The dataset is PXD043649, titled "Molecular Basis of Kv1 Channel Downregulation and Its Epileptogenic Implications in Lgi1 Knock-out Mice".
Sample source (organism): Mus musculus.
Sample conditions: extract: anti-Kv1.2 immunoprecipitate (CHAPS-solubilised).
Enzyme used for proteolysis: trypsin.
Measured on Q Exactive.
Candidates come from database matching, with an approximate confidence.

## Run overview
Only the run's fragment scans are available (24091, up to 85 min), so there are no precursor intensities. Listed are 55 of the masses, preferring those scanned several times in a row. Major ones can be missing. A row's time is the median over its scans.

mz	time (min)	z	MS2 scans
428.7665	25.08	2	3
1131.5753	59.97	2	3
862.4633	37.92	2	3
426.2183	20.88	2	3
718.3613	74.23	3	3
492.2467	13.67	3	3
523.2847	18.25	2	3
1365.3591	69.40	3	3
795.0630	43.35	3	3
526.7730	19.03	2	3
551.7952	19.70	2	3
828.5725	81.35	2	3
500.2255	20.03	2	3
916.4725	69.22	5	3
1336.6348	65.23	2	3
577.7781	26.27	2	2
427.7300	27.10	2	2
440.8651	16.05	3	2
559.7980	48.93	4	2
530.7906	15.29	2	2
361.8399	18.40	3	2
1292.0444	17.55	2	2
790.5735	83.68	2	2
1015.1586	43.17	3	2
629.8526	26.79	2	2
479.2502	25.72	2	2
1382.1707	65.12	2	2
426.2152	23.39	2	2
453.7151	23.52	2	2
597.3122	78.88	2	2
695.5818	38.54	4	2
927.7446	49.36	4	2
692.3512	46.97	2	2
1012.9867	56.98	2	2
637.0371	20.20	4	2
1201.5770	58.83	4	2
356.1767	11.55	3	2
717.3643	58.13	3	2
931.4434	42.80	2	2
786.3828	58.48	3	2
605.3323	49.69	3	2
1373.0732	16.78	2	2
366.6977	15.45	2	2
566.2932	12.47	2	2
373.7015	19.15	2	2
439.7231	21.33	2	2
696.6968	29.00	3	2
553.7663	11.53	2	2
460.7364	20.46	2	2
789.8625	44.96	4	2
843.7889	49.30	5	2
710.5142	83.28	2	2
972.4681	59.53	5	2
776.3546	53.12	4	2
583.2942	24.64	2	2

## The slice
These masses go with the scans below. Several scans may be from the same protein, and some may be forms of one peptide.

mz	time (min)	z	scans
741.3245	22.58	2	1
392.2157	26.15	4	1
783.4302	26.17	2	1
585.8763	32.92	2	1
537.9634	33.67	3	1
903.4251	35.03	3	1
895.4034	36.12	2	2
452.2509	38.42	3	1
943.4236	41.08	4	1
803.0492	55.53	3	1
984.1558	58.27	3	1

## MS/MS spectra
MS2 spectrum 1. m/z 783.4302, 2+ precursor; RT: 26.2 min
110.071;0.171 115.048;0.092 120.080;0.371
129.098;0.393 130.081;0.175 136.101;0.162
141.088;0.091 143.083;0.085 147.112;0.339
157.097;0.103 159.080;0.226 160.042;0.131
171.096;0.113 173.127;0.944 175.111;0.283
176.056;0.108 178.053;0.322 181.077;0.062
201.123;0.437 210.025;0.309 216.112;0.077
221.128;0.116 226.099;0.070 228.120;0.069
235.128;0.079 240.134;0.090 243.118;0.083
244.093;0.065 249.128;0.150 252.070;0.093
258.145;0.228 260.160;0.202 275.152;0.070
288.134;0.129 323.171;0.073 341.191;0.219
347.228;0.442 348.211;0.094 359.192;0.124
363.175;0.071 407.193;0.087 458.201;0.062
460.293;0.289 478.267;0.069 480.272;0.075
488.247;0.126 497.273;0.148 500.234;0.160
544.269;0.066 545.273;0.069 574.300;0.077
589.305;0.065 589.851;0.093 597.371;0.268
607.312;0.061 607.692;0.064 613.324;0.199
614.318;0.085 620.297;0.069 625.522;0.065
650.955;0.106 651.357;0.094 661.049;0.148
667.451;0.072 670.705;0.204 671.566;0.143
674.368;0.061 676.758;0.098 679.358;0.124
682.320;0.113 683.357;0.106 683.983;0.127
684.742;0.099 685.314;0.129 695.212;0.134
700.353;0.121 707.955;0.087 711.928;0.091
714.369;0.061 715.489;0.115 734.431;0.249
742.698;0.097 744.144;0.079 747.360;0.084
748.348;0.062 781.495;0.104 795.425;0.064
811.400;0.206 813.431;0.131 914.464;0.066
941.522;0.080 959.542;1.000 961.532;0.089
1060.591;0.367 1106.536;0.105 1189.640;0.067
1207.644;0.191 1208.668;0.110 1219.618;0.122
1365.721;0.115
Annotation: immonium H = 110.071; immonium F = 120.080; y1 = 147.112; a2 = 173.127; b2 = 201.123; b3-H2O = 240.134; b3 = 258.145; y3 = 347.228; b4 = 359.192; PQH internal = 363.175; GTFT internal = 407.193; y8²⁺ = 480.272; b5-H2O = 488.247; PQHH internal = 500.234; y5 = 597.371; b6 = 607.312; y12-H2O²⁺ = 674.368; PQHHIS internal = 700.353; y6 = 734.431; y8-H2O = 941.522; y8 = 959.542; y9 = 1060.591; b10 = 1106.536; y10-H2O = 1189.640; b11 = 1219.618; y12 = 1365.721
Interpretation: SLGTFTPQHHISLK
ID confidence: confident
Source protein: Voltage-gated potassium channel subunit beta-1 (Kcnab1, P63143)

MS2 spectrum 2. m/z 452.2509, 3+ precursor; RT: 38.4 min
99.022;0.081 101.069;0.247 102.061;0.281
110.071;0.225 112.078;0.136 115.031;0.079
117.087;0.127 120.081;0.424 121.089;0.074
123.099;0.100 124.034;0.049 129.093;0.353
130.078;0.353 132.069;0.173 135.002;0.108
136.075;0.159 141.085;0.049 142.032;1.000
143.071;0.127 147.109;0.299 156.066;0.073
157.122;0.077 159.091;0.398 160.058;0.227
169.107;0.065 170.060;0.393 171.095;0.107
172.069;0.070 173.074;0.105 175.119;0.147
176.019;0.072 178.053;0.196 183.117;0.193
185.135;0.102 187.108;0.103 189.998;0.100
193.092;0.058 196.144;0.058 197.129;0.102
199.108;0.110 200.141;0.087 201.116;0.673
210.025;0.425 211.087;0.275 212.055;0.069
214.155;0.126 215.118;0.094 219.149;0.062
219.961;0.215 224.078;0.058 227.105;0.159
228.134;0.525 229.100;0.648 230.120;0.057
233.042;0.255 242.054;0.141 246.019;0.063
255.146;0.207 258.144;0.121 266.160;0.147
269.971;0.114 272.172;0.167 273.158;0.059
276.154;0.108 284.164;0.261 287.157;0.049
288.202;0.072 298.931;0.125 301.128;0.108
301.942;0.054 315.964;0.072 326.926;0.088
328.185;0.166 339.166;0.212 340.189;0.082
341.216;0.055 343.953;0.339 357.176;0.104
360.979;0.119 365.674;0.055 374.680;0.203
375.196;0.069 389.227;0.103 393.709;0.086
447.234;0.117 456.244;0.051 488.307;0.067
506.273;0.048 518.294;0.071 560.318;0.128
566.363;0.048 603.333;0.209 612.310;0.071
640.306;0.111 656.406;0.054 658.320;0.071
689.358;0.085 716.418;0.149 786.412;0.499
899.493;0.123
Annotation: immonium Q = 101.069; immonium H = 110.071; immonium Y = 136.075; y2-H2O = 266.160; b3 = 328.185; y6²⁺ = 393.709; y3 = 447.234; b4 = 456.244; y4 = 560.318; y5 = 689.358; y6 = 786.412; y7 = 899.493
Interpretation: VEVQLPELYHK
ID confidence: fairly confident
Source protein: Voltage-gated potassium channel subunit beta-1 (Kcnab1, P63143)

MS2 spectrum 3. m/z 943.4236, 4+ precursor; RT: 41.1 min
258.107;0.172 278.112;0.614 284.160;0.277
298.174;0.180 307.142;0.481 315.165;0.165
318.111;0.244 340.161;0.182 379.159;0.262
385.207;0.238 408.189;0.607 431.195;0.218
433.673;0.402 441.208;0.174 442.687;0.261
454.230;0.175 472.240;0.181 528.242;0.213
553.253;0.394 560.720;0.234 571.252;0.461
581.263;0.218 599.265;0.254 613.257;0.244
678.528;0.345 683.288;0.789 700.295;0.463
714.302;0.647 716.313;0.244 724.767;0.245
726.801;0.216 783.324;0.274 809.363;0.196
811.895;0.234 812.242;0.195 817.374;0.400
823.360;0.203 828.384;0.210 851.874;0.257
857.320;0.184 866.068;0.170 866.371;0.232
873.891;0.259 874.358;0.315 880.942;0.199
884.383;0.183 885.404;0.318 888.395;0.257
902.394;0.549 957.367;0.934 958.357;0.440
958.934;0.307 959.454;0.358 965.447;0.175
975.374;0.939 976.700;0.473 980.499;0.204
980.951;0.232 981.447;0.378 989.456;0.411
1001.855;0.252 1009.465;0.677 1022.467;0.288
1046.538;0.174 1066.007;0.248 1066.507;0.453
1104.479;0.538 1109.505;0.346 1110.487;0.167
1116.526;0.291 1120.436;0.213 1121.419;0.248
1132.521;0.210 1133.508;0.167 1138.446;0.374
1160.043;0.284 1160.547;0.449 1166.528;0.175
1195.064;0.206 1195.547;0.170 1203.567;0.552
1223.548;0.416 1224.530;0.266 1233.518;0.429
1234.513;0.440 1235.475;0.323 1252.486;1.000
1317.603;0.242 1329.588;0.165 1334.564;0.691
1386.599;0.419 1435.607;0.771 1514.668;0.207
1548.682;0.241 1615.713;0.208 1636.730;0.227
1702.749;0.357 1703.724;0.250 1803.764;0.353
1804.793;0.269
Annotation: YN internal = 278.112; y2 = 307.142; NLS internal = 315.165; PQN internal = 340.161; TYN internal = 379.159; y3 = 408.189; b4 = 441.208; b5 = 528.242; y4 = 571.252; b6-H2O = 581.263; PQNSAD internal = 613.257; y5 = 700.295; b7 = 714.302; y6 = 828.384; y13²⁺ = 851.874; b8-NH3 = 857.320; y14²⁺ = 902.394; b9-H2O = 957.367; b9-NH3 = 958.357; y15²⁺ = 958.934; b9 = 975.374; y16²⁺ = 1009.465; y7 = 1022.467; y17²⁺ = 1066.007; y17²⁺ iso1 = 1066.507; y8 = 1109.505; y18²⁺ = 1116.526; b10-H2O = 1120.436; b10-NH3 = 1121.419; b10 = 1138.446; y19²⁺ = 1160.043; y19²⁺ iso1 = 1160.547; y20-NH3²⁺ = 1195.064; y20²⁺ = 1203.567; y9 = 1223.548; b11-NH3 = 1235.475; b11 = 1252.486; y10 = 1386.599; y11 = 1514.668; y12 = 1615.713; y13 = 1702.749; y14 = 1803.764
Interpretation: TPQNSADC[+57.0215]TYNLSSTLTLTSTQYNSH[+57.0215]KEYTC[+57.0215]K
ID confidence: tentative
Runners-up: TPQNSADC[+57.0215]TYNLSSTLTLTSTQYNSHK[+57.0215]EYTC[+57.0215]K - doubtful

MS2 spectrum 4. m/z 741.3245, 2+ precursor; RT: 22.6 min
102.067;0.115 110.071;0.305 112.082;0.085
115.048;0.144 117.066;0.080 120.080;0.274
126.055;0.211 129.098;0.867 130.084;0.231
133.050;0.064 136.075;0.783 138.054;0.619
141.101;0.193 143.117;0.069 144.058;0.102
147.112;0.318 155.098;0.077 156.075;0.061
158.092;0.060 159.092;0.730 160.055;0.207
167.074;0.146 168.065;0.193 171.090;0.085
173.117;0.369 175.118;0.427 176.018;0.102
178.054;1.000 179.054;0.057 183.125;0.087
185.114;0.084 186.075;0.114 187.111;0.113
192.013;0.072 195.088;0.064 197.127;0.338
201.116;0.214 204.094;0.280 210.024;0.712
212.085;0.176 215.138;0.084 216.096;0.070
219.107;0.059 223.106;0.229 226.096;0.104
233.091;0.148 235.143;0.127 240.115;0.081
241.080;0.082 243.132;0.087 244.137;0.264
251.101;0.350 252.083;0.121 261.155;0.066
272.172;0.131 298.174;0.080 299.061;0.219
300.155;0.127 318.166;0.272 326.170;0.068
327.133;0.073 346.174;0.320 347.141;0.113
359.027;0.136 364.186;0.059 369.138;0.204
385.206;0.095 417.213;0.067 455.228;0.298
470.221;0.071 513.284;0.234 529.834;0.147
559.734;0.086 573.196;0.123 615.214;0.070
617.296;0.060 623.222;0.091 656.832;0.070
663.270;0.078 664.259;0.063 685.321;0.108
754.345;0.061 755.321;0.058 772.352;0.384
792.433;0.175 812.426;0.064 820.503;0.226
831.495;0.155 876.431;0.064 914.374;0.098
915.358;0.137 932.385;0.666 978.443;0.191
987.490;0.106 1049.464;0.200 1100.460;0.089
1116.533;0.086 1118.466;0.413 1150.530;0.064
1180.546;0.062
Annotation: immonium H = 110.071; y1-NH3 = 130.084; immonium Y = 136.075; y1 = 147.112; immonium W = 159.092; a2 = 223.106; b2-H2O = 233.091; b2 = 251.101; y2 = 261.155; b3-H2O = 346.174; b3 = 364.186; y4 = 455.228; y9²⁺ = 559.734; y6 = 685.321; y7-H2O = 754.345; y7-NH3 = 755.321; y7 = 772.352; y8-H2O = 914.374; y8-NH3 = 915.358; y8 = 932.385; y9-H2O = 1100.460; y9 = 1118.466
Interpretation: YSIWC[+57.0215]STEHGNK
ID confidence: confident
Source protein: YTH domain-containing family protein 3 (Ythdf3, Q8BYK6) (or a close relative)

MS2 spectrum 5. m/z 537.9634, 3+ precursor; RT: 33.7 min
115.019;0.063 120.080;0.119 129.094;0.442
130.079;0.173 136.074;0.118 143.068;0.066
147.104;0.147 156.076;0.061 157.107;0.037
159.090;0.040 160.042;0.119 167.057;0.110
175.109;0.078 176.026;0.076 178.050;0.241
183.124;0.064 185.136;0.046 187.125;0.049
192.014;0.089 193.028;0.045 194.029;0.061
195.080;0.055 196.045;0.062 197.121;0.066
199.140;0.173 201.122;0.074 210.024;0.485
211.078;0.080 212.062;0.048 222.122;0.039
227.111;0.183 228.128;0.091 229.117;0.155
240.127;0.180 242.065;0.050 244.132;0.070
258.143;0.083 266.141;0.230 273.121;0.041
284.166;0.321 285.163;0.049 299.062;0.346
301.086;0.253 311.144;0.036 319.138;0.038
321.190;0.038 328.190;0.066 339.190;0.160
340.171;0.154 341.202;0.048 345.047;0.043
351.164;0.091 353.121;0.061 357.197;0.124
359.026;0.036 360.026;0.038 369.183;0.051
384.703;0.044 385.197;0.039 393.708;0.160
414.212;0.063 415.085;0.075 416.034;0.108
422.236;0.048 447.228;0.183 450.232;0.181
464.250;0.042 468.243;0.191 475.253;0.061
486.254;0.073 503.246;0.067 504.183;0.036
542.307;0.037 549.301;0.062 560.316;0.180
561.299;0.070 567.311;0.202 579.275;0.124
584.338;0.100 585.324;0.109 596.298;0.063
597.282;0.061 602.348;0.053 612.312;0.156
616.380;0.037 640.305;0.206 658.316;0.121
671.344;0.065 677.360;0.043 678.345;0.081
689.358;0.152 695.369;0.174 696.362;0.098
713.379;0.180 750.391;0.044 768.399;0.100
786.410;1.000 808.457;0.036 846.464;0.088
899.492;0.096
Compared with scan 2, the neutral mass is about 257.14 Da heavier. Recurring here: scan 2's y3, y4, y5, y6, y6²⁺ and y7. Shifted by that mass: scan 2's b3 to 585.324 (b5 here), b4 to 713.379 (b6 here).
Annotation: immonium Y = 136.074; b2 = 258.143; y2 = 284.166; y6-H2O²⁺ = 384.703; y6-NH3²⁺ = 385.197; y6²⁺ = 393.708; LYH internal = 414.212; y3 = 447.228; b4-H2O = 468.243; b4 = 486.254; PELY internal = 503.246; y4-H2O = 542.307; y4 = 560.316; b5-H2O = 567.311; b5 = 585.324; PELYH internal = 640.305; y5-H2O = 671.344; y5 = 689.358; b6-H2O = 695.369; b6 = 713.379; y6-H2O = 768.399; y6 = 786.410; b7-H2O = 808.457; y7 = 899.492
Interpretation: EKVEVQLPELYHK
ID confidence: confident
Source protein: Voltage-gated potassium channel subunit beta-1 (Kcnab1, P63143)

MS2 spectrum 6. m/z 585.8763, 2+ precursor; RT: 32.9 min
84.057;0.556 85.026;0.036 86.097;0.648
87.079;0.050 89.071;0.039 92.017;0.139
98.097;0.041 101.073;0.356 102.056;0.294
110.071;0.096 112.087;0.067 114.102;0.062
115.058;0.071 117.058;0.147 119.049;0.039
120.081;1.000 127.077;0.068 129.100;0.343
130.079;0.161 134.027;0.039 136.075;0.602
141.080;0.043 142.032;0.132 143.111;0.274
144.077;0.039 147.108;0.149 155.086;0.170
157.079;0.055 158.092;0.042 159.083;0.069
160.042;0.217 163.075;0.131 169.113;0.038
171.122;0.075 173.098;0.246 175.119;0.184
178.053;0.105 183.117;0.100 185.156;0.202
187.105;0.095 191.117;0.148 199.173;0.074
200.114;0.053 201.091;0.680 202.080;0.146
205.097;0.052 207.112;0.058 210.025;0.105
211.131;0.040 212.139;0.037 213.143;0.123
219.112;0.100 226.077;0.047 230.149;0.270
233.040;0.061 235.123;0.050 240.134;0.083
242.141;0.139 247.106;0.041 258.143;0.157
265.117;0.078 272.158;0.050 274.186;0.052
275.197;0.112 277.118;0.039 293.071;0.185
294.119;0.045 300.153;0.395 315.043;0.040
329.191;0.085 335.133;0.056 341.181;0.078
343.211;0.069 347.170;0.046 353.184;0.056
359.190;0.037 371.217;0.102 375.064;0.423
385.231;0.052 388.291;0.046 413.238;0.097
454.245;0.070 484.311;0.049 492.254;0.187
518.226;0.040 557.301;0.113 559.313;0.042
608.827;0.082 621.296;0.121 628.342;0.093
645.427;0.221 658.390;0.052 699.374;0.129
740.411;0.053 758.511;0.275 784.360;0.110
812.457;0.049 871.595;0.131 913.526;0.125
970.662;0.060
Annotation: immonium L/I = 86.097; immonium E = 102.056; a3 = 272.158; b3 = 300.153; y3 = 388.291; b4 = 413.238; y6 = 645.427; y7 = 758.511; y8 = 871.595; y9 = 970.662
Interpretation: AEVILGSIIKK
ID confidence: confident
Source protein: Voltage-gated potassium channel subunit beta-1 (Kcnab1, P63143)

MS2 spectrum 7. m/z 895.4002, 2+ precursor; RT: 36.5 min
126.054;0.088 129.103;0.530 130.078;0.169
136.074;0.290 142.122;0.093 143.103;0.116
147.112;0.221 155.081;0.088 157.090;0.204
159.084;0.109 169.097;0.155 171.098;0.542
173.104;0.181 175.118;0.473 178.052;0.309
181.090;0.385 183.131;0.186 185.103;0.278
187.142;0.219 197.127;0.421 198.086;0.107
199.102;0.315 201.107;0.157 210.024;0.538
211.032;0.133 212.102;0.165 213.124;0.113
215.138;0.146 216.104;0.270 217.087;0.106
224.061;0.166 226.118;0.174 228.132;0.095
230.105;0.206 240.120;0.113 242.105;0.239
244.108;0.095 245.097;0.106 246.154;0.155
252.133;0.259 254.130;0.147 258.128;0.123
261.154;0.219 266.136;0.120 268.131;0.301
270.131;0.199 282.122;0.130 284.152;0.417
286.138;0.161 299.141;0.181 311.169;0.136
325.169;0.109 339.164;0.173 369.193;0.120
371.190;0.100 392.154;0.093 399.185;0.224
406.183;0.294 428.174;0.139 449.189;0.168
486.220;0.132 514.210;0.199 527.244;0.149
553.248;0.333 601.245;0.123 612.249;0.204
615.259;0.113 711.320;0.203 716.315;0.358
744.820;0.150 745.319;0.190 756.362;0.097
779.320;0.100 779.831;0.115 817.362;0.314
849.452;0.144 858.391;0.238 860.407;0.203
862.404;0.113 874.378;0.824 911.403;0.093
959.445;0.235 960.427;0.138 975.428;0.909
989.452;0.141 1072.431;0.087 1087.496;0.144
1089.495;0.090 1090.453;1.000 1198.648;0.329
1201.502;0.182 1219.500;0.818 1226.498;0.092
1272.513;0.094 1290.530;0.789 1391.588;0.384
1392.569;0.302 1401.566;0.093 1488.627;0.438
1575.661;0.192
Annotation: immonium Y = 136.074; y1 = 175.118; y2 = 246.154; y3 = 406.183; y8-H2O²⁺ = 486.220; y4 = 553.248; y5 = 716.315; y12²⁺ = 744.820; y12²⁺ iso1 = 745.319; y6 = 817.362; y8 = 989.452; y10-H2O = 1272.513; y10 = 1290.530; y11 = 1391.588; y12 = 1488.627
Interpretation: TSLPTED[+57.0215]TATYFC[+57.0215]AR
ID confidence: doubtful
Runners-up: TSLPTE[+57.0215]DTATYFC[+57.0215]AR - doubtful

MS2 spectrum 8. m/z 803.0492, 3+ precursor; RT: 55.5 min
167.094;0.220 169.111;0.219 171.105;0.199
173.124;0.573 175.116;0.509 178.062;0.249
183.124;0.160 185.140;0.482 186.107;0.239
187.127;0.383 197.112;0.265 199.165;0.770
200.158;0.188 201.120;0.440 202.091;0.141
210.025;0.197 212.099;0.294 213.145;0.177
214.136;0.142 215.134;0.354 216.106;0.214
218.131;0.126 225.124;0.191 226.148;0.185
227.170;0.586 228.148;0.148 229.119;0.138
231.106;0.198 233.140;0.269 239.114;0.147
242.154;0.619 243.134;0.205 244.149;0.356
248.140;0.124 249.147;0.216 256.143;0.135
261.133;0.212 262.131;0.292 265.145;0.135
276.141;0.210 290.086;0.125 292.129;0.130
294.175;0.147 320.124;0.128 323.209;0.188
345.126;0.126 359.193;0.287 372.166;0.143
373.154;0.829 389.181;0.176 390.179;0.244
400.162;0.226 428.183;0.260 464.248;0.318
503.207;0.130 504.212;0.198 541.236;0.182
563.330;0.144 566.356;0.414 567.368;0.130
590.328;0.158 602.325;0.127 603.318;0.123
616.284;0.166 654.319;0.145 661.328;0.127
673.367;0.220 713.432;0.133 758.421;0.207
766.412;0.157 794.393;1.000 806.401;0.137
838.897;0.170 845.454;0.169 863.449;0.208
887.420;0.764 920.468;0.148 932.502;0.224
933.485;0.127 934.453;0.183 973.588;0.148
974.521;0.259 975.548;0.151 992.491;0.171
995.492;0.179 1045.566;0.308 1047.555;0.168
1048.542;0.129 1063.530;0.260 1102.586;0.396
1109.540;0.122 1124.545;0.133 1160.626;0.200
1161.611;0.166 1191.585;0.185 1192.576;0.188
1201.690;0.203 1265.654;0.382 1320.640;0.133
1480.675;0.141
Annotation: y1 = 175.116; a2 = 248.140; b3-H2O = 372.166; b3-NH3 = 373.154; b3 = 390.179; b4-H2O = 503.207; y4 = 563.330; b5-H2O = 616.284; y13²⁺ = 838.897; y6 = 863.449; y14²⁺ = 887.420; y7 = 992.491; y8 = 1063.530; y9 = 1191.585; y10 = 1320.640; y11 = 1480.675
Interpretation: QFNMIPPVC[+57.0215]EQAEYHLFQR
ID confidence: confident
Source protein: Voltage-gated potassium channel subunit beta-1 (Kcnab1, P63143)

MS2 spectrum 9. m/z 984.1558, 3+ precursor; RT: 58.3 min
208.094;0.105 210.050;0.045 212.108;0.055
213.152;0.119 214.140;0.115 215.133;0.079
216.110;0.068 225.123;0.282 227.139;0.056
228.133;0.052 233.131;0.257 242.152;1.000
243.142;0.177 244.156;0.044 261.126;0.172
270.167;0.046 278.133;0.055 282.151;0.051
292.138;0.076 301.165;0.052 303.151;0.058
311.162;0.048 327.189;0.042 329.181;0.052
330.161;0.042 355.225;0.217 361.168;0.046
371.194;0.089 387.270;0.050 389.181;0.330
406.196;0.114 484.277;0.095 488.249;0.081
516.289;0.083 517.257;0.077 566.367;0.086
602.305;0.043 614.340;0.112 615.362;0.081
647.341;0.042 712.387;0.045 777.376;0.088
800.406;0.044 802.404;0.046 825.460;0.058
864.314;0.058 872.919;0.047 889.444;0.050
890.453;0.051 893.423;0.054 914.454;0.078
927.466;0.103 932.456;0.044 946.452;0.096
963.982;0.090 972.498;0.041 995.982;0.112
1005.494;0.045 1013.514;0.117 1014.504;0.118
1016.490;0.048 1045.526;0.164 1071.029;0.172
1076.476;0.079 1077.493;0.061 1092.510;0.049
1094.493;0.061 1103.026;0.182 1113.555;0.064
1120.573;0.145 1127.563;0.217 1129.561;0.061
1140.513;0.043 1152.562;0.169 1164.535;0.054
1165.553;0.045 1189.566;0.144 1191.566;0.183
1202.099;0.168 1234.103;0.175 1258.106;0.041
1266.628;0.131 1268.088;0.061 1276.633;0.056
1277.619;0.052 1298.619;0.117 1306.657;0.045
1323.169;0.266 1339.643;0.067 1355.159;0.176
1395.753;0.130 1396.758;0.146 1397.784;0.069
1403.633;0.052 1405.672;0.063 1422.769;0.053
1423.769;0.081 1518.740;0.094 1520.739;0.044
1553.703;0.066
Annotation: b2-NH3 = 225.123; b2 = 242.152; QLE internal = 371.194; y3 = 387.270; LEY internal = 406.196; b4 = 484.277; b5 = 647.341; y15²⁺ = 872.919; y7 = 889.444; y7 iso1 = 890.453; y16-CH4SO²⁺ = 914.454; y16²⁺ = 946.452; y17-CH4SO²⁺ = 963.982; y8-H2O = 972.498; y17²⁺ = 995.982; y18-CH4SO²⁺ = 1013.514; y18²⁺ = 1045.526; b19-H2O²⁺ = 1071.029; y19²⁺ = 1103.026; y20-CH4SO²⁺ = 1120.573; y10-CH4SO = 1127.563; y20²⁺ = 1152.562; y10 = 1191.566; y21-CH4SO²⁺ = 1202.099; y21²⁺ = 1234.103; y22-CH4SO²⁺ = 1266.628; y22²⁺ = 1298.619; y23-CH4SO²⁺ = 1323.169; y12-CH4SO = 1339.643; y23²⁺ = 1355.159; y12 = 1403.633
Interpretation: LQLEYVDVVFANRPDSNTPM[+15.9949]EEIVR
ID confidence: confident
Source protein: Voltage-gated potassium channel subunit beta-1 (Kcnab1, P63143)

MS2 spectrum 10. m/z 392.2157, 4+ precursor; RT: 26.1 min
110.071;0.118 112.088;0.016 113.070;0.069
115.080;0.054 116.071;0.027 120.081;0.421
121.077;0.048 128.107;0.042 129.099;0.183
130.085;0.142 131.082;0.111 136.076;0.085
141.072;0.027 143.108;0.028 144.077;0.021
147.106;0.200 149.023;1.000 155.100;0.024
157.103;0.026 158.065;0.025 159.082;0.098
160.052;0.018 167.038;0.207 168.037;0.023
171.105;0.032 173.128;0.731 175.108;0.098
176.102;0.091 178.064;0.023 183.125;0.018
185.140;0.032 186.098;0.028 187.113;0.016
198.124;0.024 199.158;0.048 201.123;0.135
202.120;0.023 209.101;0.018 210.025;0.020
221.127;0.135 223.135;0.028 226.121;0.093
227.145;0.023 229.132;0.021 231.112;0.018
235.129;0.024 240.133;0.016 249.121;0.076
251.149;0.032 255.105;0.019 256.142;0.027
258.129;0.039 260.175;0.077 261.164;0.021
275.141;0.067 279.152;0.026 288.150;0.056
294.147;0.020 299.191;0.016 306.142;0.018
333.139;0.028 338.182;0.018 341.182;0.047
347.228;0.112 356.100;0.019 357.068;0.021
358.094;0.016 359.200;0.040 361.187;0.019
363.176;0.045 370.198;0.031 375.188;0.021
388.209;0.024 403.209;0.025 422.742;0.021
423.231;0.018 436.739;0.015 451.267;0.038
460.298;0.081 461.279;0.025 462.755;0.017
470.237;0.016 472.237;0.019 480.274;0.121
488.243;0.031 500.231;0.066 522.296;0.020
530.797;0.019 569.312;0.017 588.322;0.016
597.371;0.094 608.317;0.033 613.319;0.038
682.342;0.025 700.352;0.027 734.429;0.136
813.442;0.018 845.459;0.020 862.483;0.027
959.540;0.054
The same neutral mass as scan 1, at another charge and at about the same time. Recurring here: scan 1's b2, y3, y5, y6, y8 and y8²⁺.
Annotation: immonium H = 110.071; immonium F = 120.081; y1-NH3 = 130.085; a2 = 173.128; b2 = 201.123; b3-H2O = 240.133; y5²⁺ = 299.191; GTF internal = 306.142; HIS internal = 338.182; b4-H2O = 341.182; y3 = 347.228; PQH internal = 363.176; HHI internal = 388.209; y7-H2O²⁺ = 422.742; y7-NH3²⁺ = 423.231; HISL internal = 451.267; y8²⁺ = 480.274; y9²⁺ = 530.797; y5 = 597.371; PQHHI internal = 613.319; PQHHIS internal = 700.352; y6 = 734.429; y7-NH3 = 845.459; y7 = 862.483; y8 = 959.540
Interpretation: SLGTFTPQHHISLK
ID confidence: confident
Source protein: Voltage-gated potassium channel subunit beta-1 (Kcnab1, P63143)

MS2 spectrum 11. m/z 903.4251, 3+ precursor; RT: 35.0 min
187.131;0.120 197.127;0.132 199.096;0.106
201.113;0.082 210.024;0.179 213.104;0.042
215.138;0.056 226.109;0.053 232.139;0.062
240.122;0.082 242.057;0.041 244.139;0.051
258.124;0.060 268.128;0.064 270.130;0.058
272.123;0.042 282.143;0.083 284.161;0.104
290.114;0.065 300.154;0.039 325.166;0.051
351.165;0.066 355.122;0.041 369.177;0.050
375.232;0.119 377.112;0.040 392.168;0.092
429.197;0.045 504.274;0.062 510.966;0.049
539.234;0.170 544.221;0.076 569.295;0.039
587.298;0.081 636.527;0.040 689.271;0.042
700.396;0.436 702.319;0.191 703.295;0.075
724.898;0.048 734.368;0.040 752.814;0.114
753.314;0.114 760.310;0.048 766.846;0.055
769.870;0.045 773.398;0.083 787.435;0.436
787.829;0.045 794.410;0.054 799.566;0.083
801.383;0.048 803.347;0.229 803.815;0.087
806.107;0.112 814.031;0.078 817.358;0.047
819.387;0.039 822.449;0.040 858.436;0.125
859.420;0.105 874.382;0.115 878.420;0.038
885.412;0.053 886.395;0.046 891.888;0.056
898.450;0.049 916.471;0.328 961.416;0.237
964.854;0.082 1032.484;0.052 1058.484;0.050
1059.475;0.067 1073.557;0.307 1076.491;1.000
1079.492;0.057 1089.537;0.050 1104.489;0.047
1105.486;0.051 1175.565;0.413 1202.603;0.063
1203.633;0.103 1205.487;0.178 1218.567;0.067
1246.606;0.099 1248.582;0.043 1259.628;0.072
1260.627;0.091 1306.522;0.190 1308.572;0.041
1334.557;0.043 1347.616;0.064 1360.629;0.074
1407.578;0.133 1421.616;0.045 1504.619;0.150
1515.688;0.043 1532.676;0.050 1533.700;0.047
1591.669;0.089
Annotation: SPV internal = 284.161; y3 = 375.232; C[+57.0215]ES internal = 377.112; y4 = 504.274; y6 = 700.396; b15²⁺ = 766.846; b7 = 773.398; y7 = 787.435; y8-H2O = 898.450; y8 = 916.471; y9-H2O = 1058.484; y9-NH3 = 1059.475; y9 = 1076.491; b11 = 1089.537; y10 = 1175.565; b12 = 1218.567; y11 = 1246.606; b13 = 1347.616; y12 = 1360.629; b15-NH3 = 1515.688; b15 = 1532.676
Interpretation: SVKEDTLSTGAEENAVC[+57.0215]ESPVETVR isolated at M+1
ID confidence: leaning
Runners-up: SVKEDTLSTGAEEN[+0.9840]AVC[+57.0215]ESPVETVR - doubtful
Source protein: Breast carcinoma-amplified sequence 1 homolog (Bcas1, Q80YN3)

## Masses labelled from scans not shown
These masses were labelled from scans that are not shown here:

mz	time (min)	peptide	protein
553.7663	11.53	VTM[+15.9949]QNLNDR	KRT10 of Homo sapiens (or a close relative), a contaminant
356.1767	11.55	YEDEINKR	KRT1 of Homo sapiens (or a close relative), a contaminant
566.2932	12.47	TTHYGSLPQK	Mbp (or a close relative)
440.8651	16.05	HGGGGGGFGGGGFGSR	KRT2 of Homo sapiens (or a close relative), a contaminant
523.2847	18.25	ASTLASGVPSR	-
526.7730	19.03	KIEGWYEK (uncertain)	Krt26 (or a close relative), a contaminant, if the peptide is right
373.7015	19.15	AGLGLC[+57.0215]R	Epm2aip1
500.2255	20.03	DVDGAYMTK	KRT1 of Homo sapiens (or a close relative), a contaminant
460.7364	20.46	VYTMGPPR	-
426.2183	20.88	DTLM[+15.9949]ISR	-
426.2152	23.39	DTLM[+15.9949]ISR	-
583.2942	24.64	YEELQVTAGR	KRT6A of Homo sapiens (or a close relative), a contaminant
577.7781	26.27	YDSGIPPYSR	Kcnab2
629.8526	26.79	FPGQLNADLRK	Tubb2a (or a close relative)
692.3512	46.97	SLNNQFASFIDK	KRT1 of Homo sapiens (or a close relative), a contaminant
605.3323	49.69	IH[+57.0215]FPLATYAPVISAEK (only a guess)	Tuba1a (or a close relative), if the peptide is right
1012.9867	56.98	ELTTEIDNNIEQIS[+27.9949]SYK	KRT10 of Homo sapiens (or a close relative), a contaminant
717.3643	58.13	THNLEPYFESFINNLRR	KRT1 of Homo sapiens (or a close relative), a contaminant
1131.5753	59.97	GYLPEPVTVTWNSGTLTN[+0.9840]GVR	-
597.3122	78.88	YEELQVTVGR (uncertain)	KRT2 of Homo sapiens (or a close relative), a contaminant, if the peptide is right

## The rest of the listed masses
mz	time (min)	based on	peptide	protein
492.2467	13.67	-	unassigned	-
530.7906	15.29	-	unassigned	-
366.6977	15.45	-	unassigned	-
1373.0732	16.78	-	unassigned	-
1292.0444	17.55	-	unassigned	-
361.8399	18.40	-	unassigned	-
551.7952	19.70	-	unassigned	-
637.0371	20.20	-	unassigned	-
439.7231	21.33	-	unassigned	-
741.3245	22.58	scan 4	YSIWC[+57.0215]STEHGNK	Ythdf3 (or a close relative)
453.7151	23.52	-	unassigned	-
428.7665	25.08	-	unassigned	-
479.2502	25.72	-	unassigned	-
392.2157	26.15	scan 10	SLGTFTPQHHISLK	Kcnab1
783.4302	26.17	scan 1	SLGTFTPQHHISLK	Kcnab1
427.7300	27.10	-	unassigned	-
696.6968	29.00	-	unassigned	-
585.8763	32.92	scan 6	AEVILGSIIKK	Kcnab1
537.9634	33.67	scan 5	EKVEVQLPELYHK	Kcnab1
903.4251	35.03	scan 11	SVKEDTLSTGAEENAVC[+57.0215]ESPVETVR isolated at M+1 (uncertain)	Bcas1
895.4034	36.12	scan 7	TSLPTED[+57.0215]TATYFC[+57.0215]AR (only a guess)	-
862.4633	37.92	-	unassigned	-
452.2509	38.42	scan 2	VEVQLPELYHK	Kcnab1
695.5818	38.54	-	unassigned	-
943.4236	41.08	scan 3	TPQNSADC[+57.0215]TYNLSSTLTLTSTQYNSH[+57.0215]KEYTC[+57.0215]K (uncertain)	-
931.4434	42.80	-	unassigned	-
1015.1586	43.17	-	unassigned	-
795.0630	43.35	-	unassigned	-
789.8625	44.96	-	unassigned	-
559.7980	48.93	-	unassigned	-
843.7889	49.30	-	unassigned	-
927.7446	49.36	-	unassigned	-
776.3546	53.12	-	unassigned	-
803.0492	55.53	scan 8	QFNMIPPVC[+57.0215]EQAEYHLFQR	Kcnab1
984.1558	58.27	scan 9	LQLEYVDVVFANRPDSNTPM[+15.9949]EEIVR	Kcnab1
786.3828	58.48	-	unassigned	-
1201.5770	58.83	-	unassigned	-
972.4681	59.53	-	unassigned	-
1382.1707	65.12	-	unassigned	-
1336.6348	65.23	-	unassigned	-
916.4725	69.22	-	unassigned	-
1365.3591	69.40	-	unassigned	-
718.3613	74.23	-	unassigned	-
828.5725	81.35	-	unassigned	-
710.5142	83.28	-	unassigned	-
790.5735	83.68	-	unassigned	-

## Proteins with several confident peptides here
- Scans 1, 2, 5, 6, 8, 9 and 10: 6 peptides of Voltage-gated potassium channel subunit beta-1 (Kcnab1, P63143). These scans cover residues 49-62, 129-139, 181-205 and 238-269 of its 401 residues.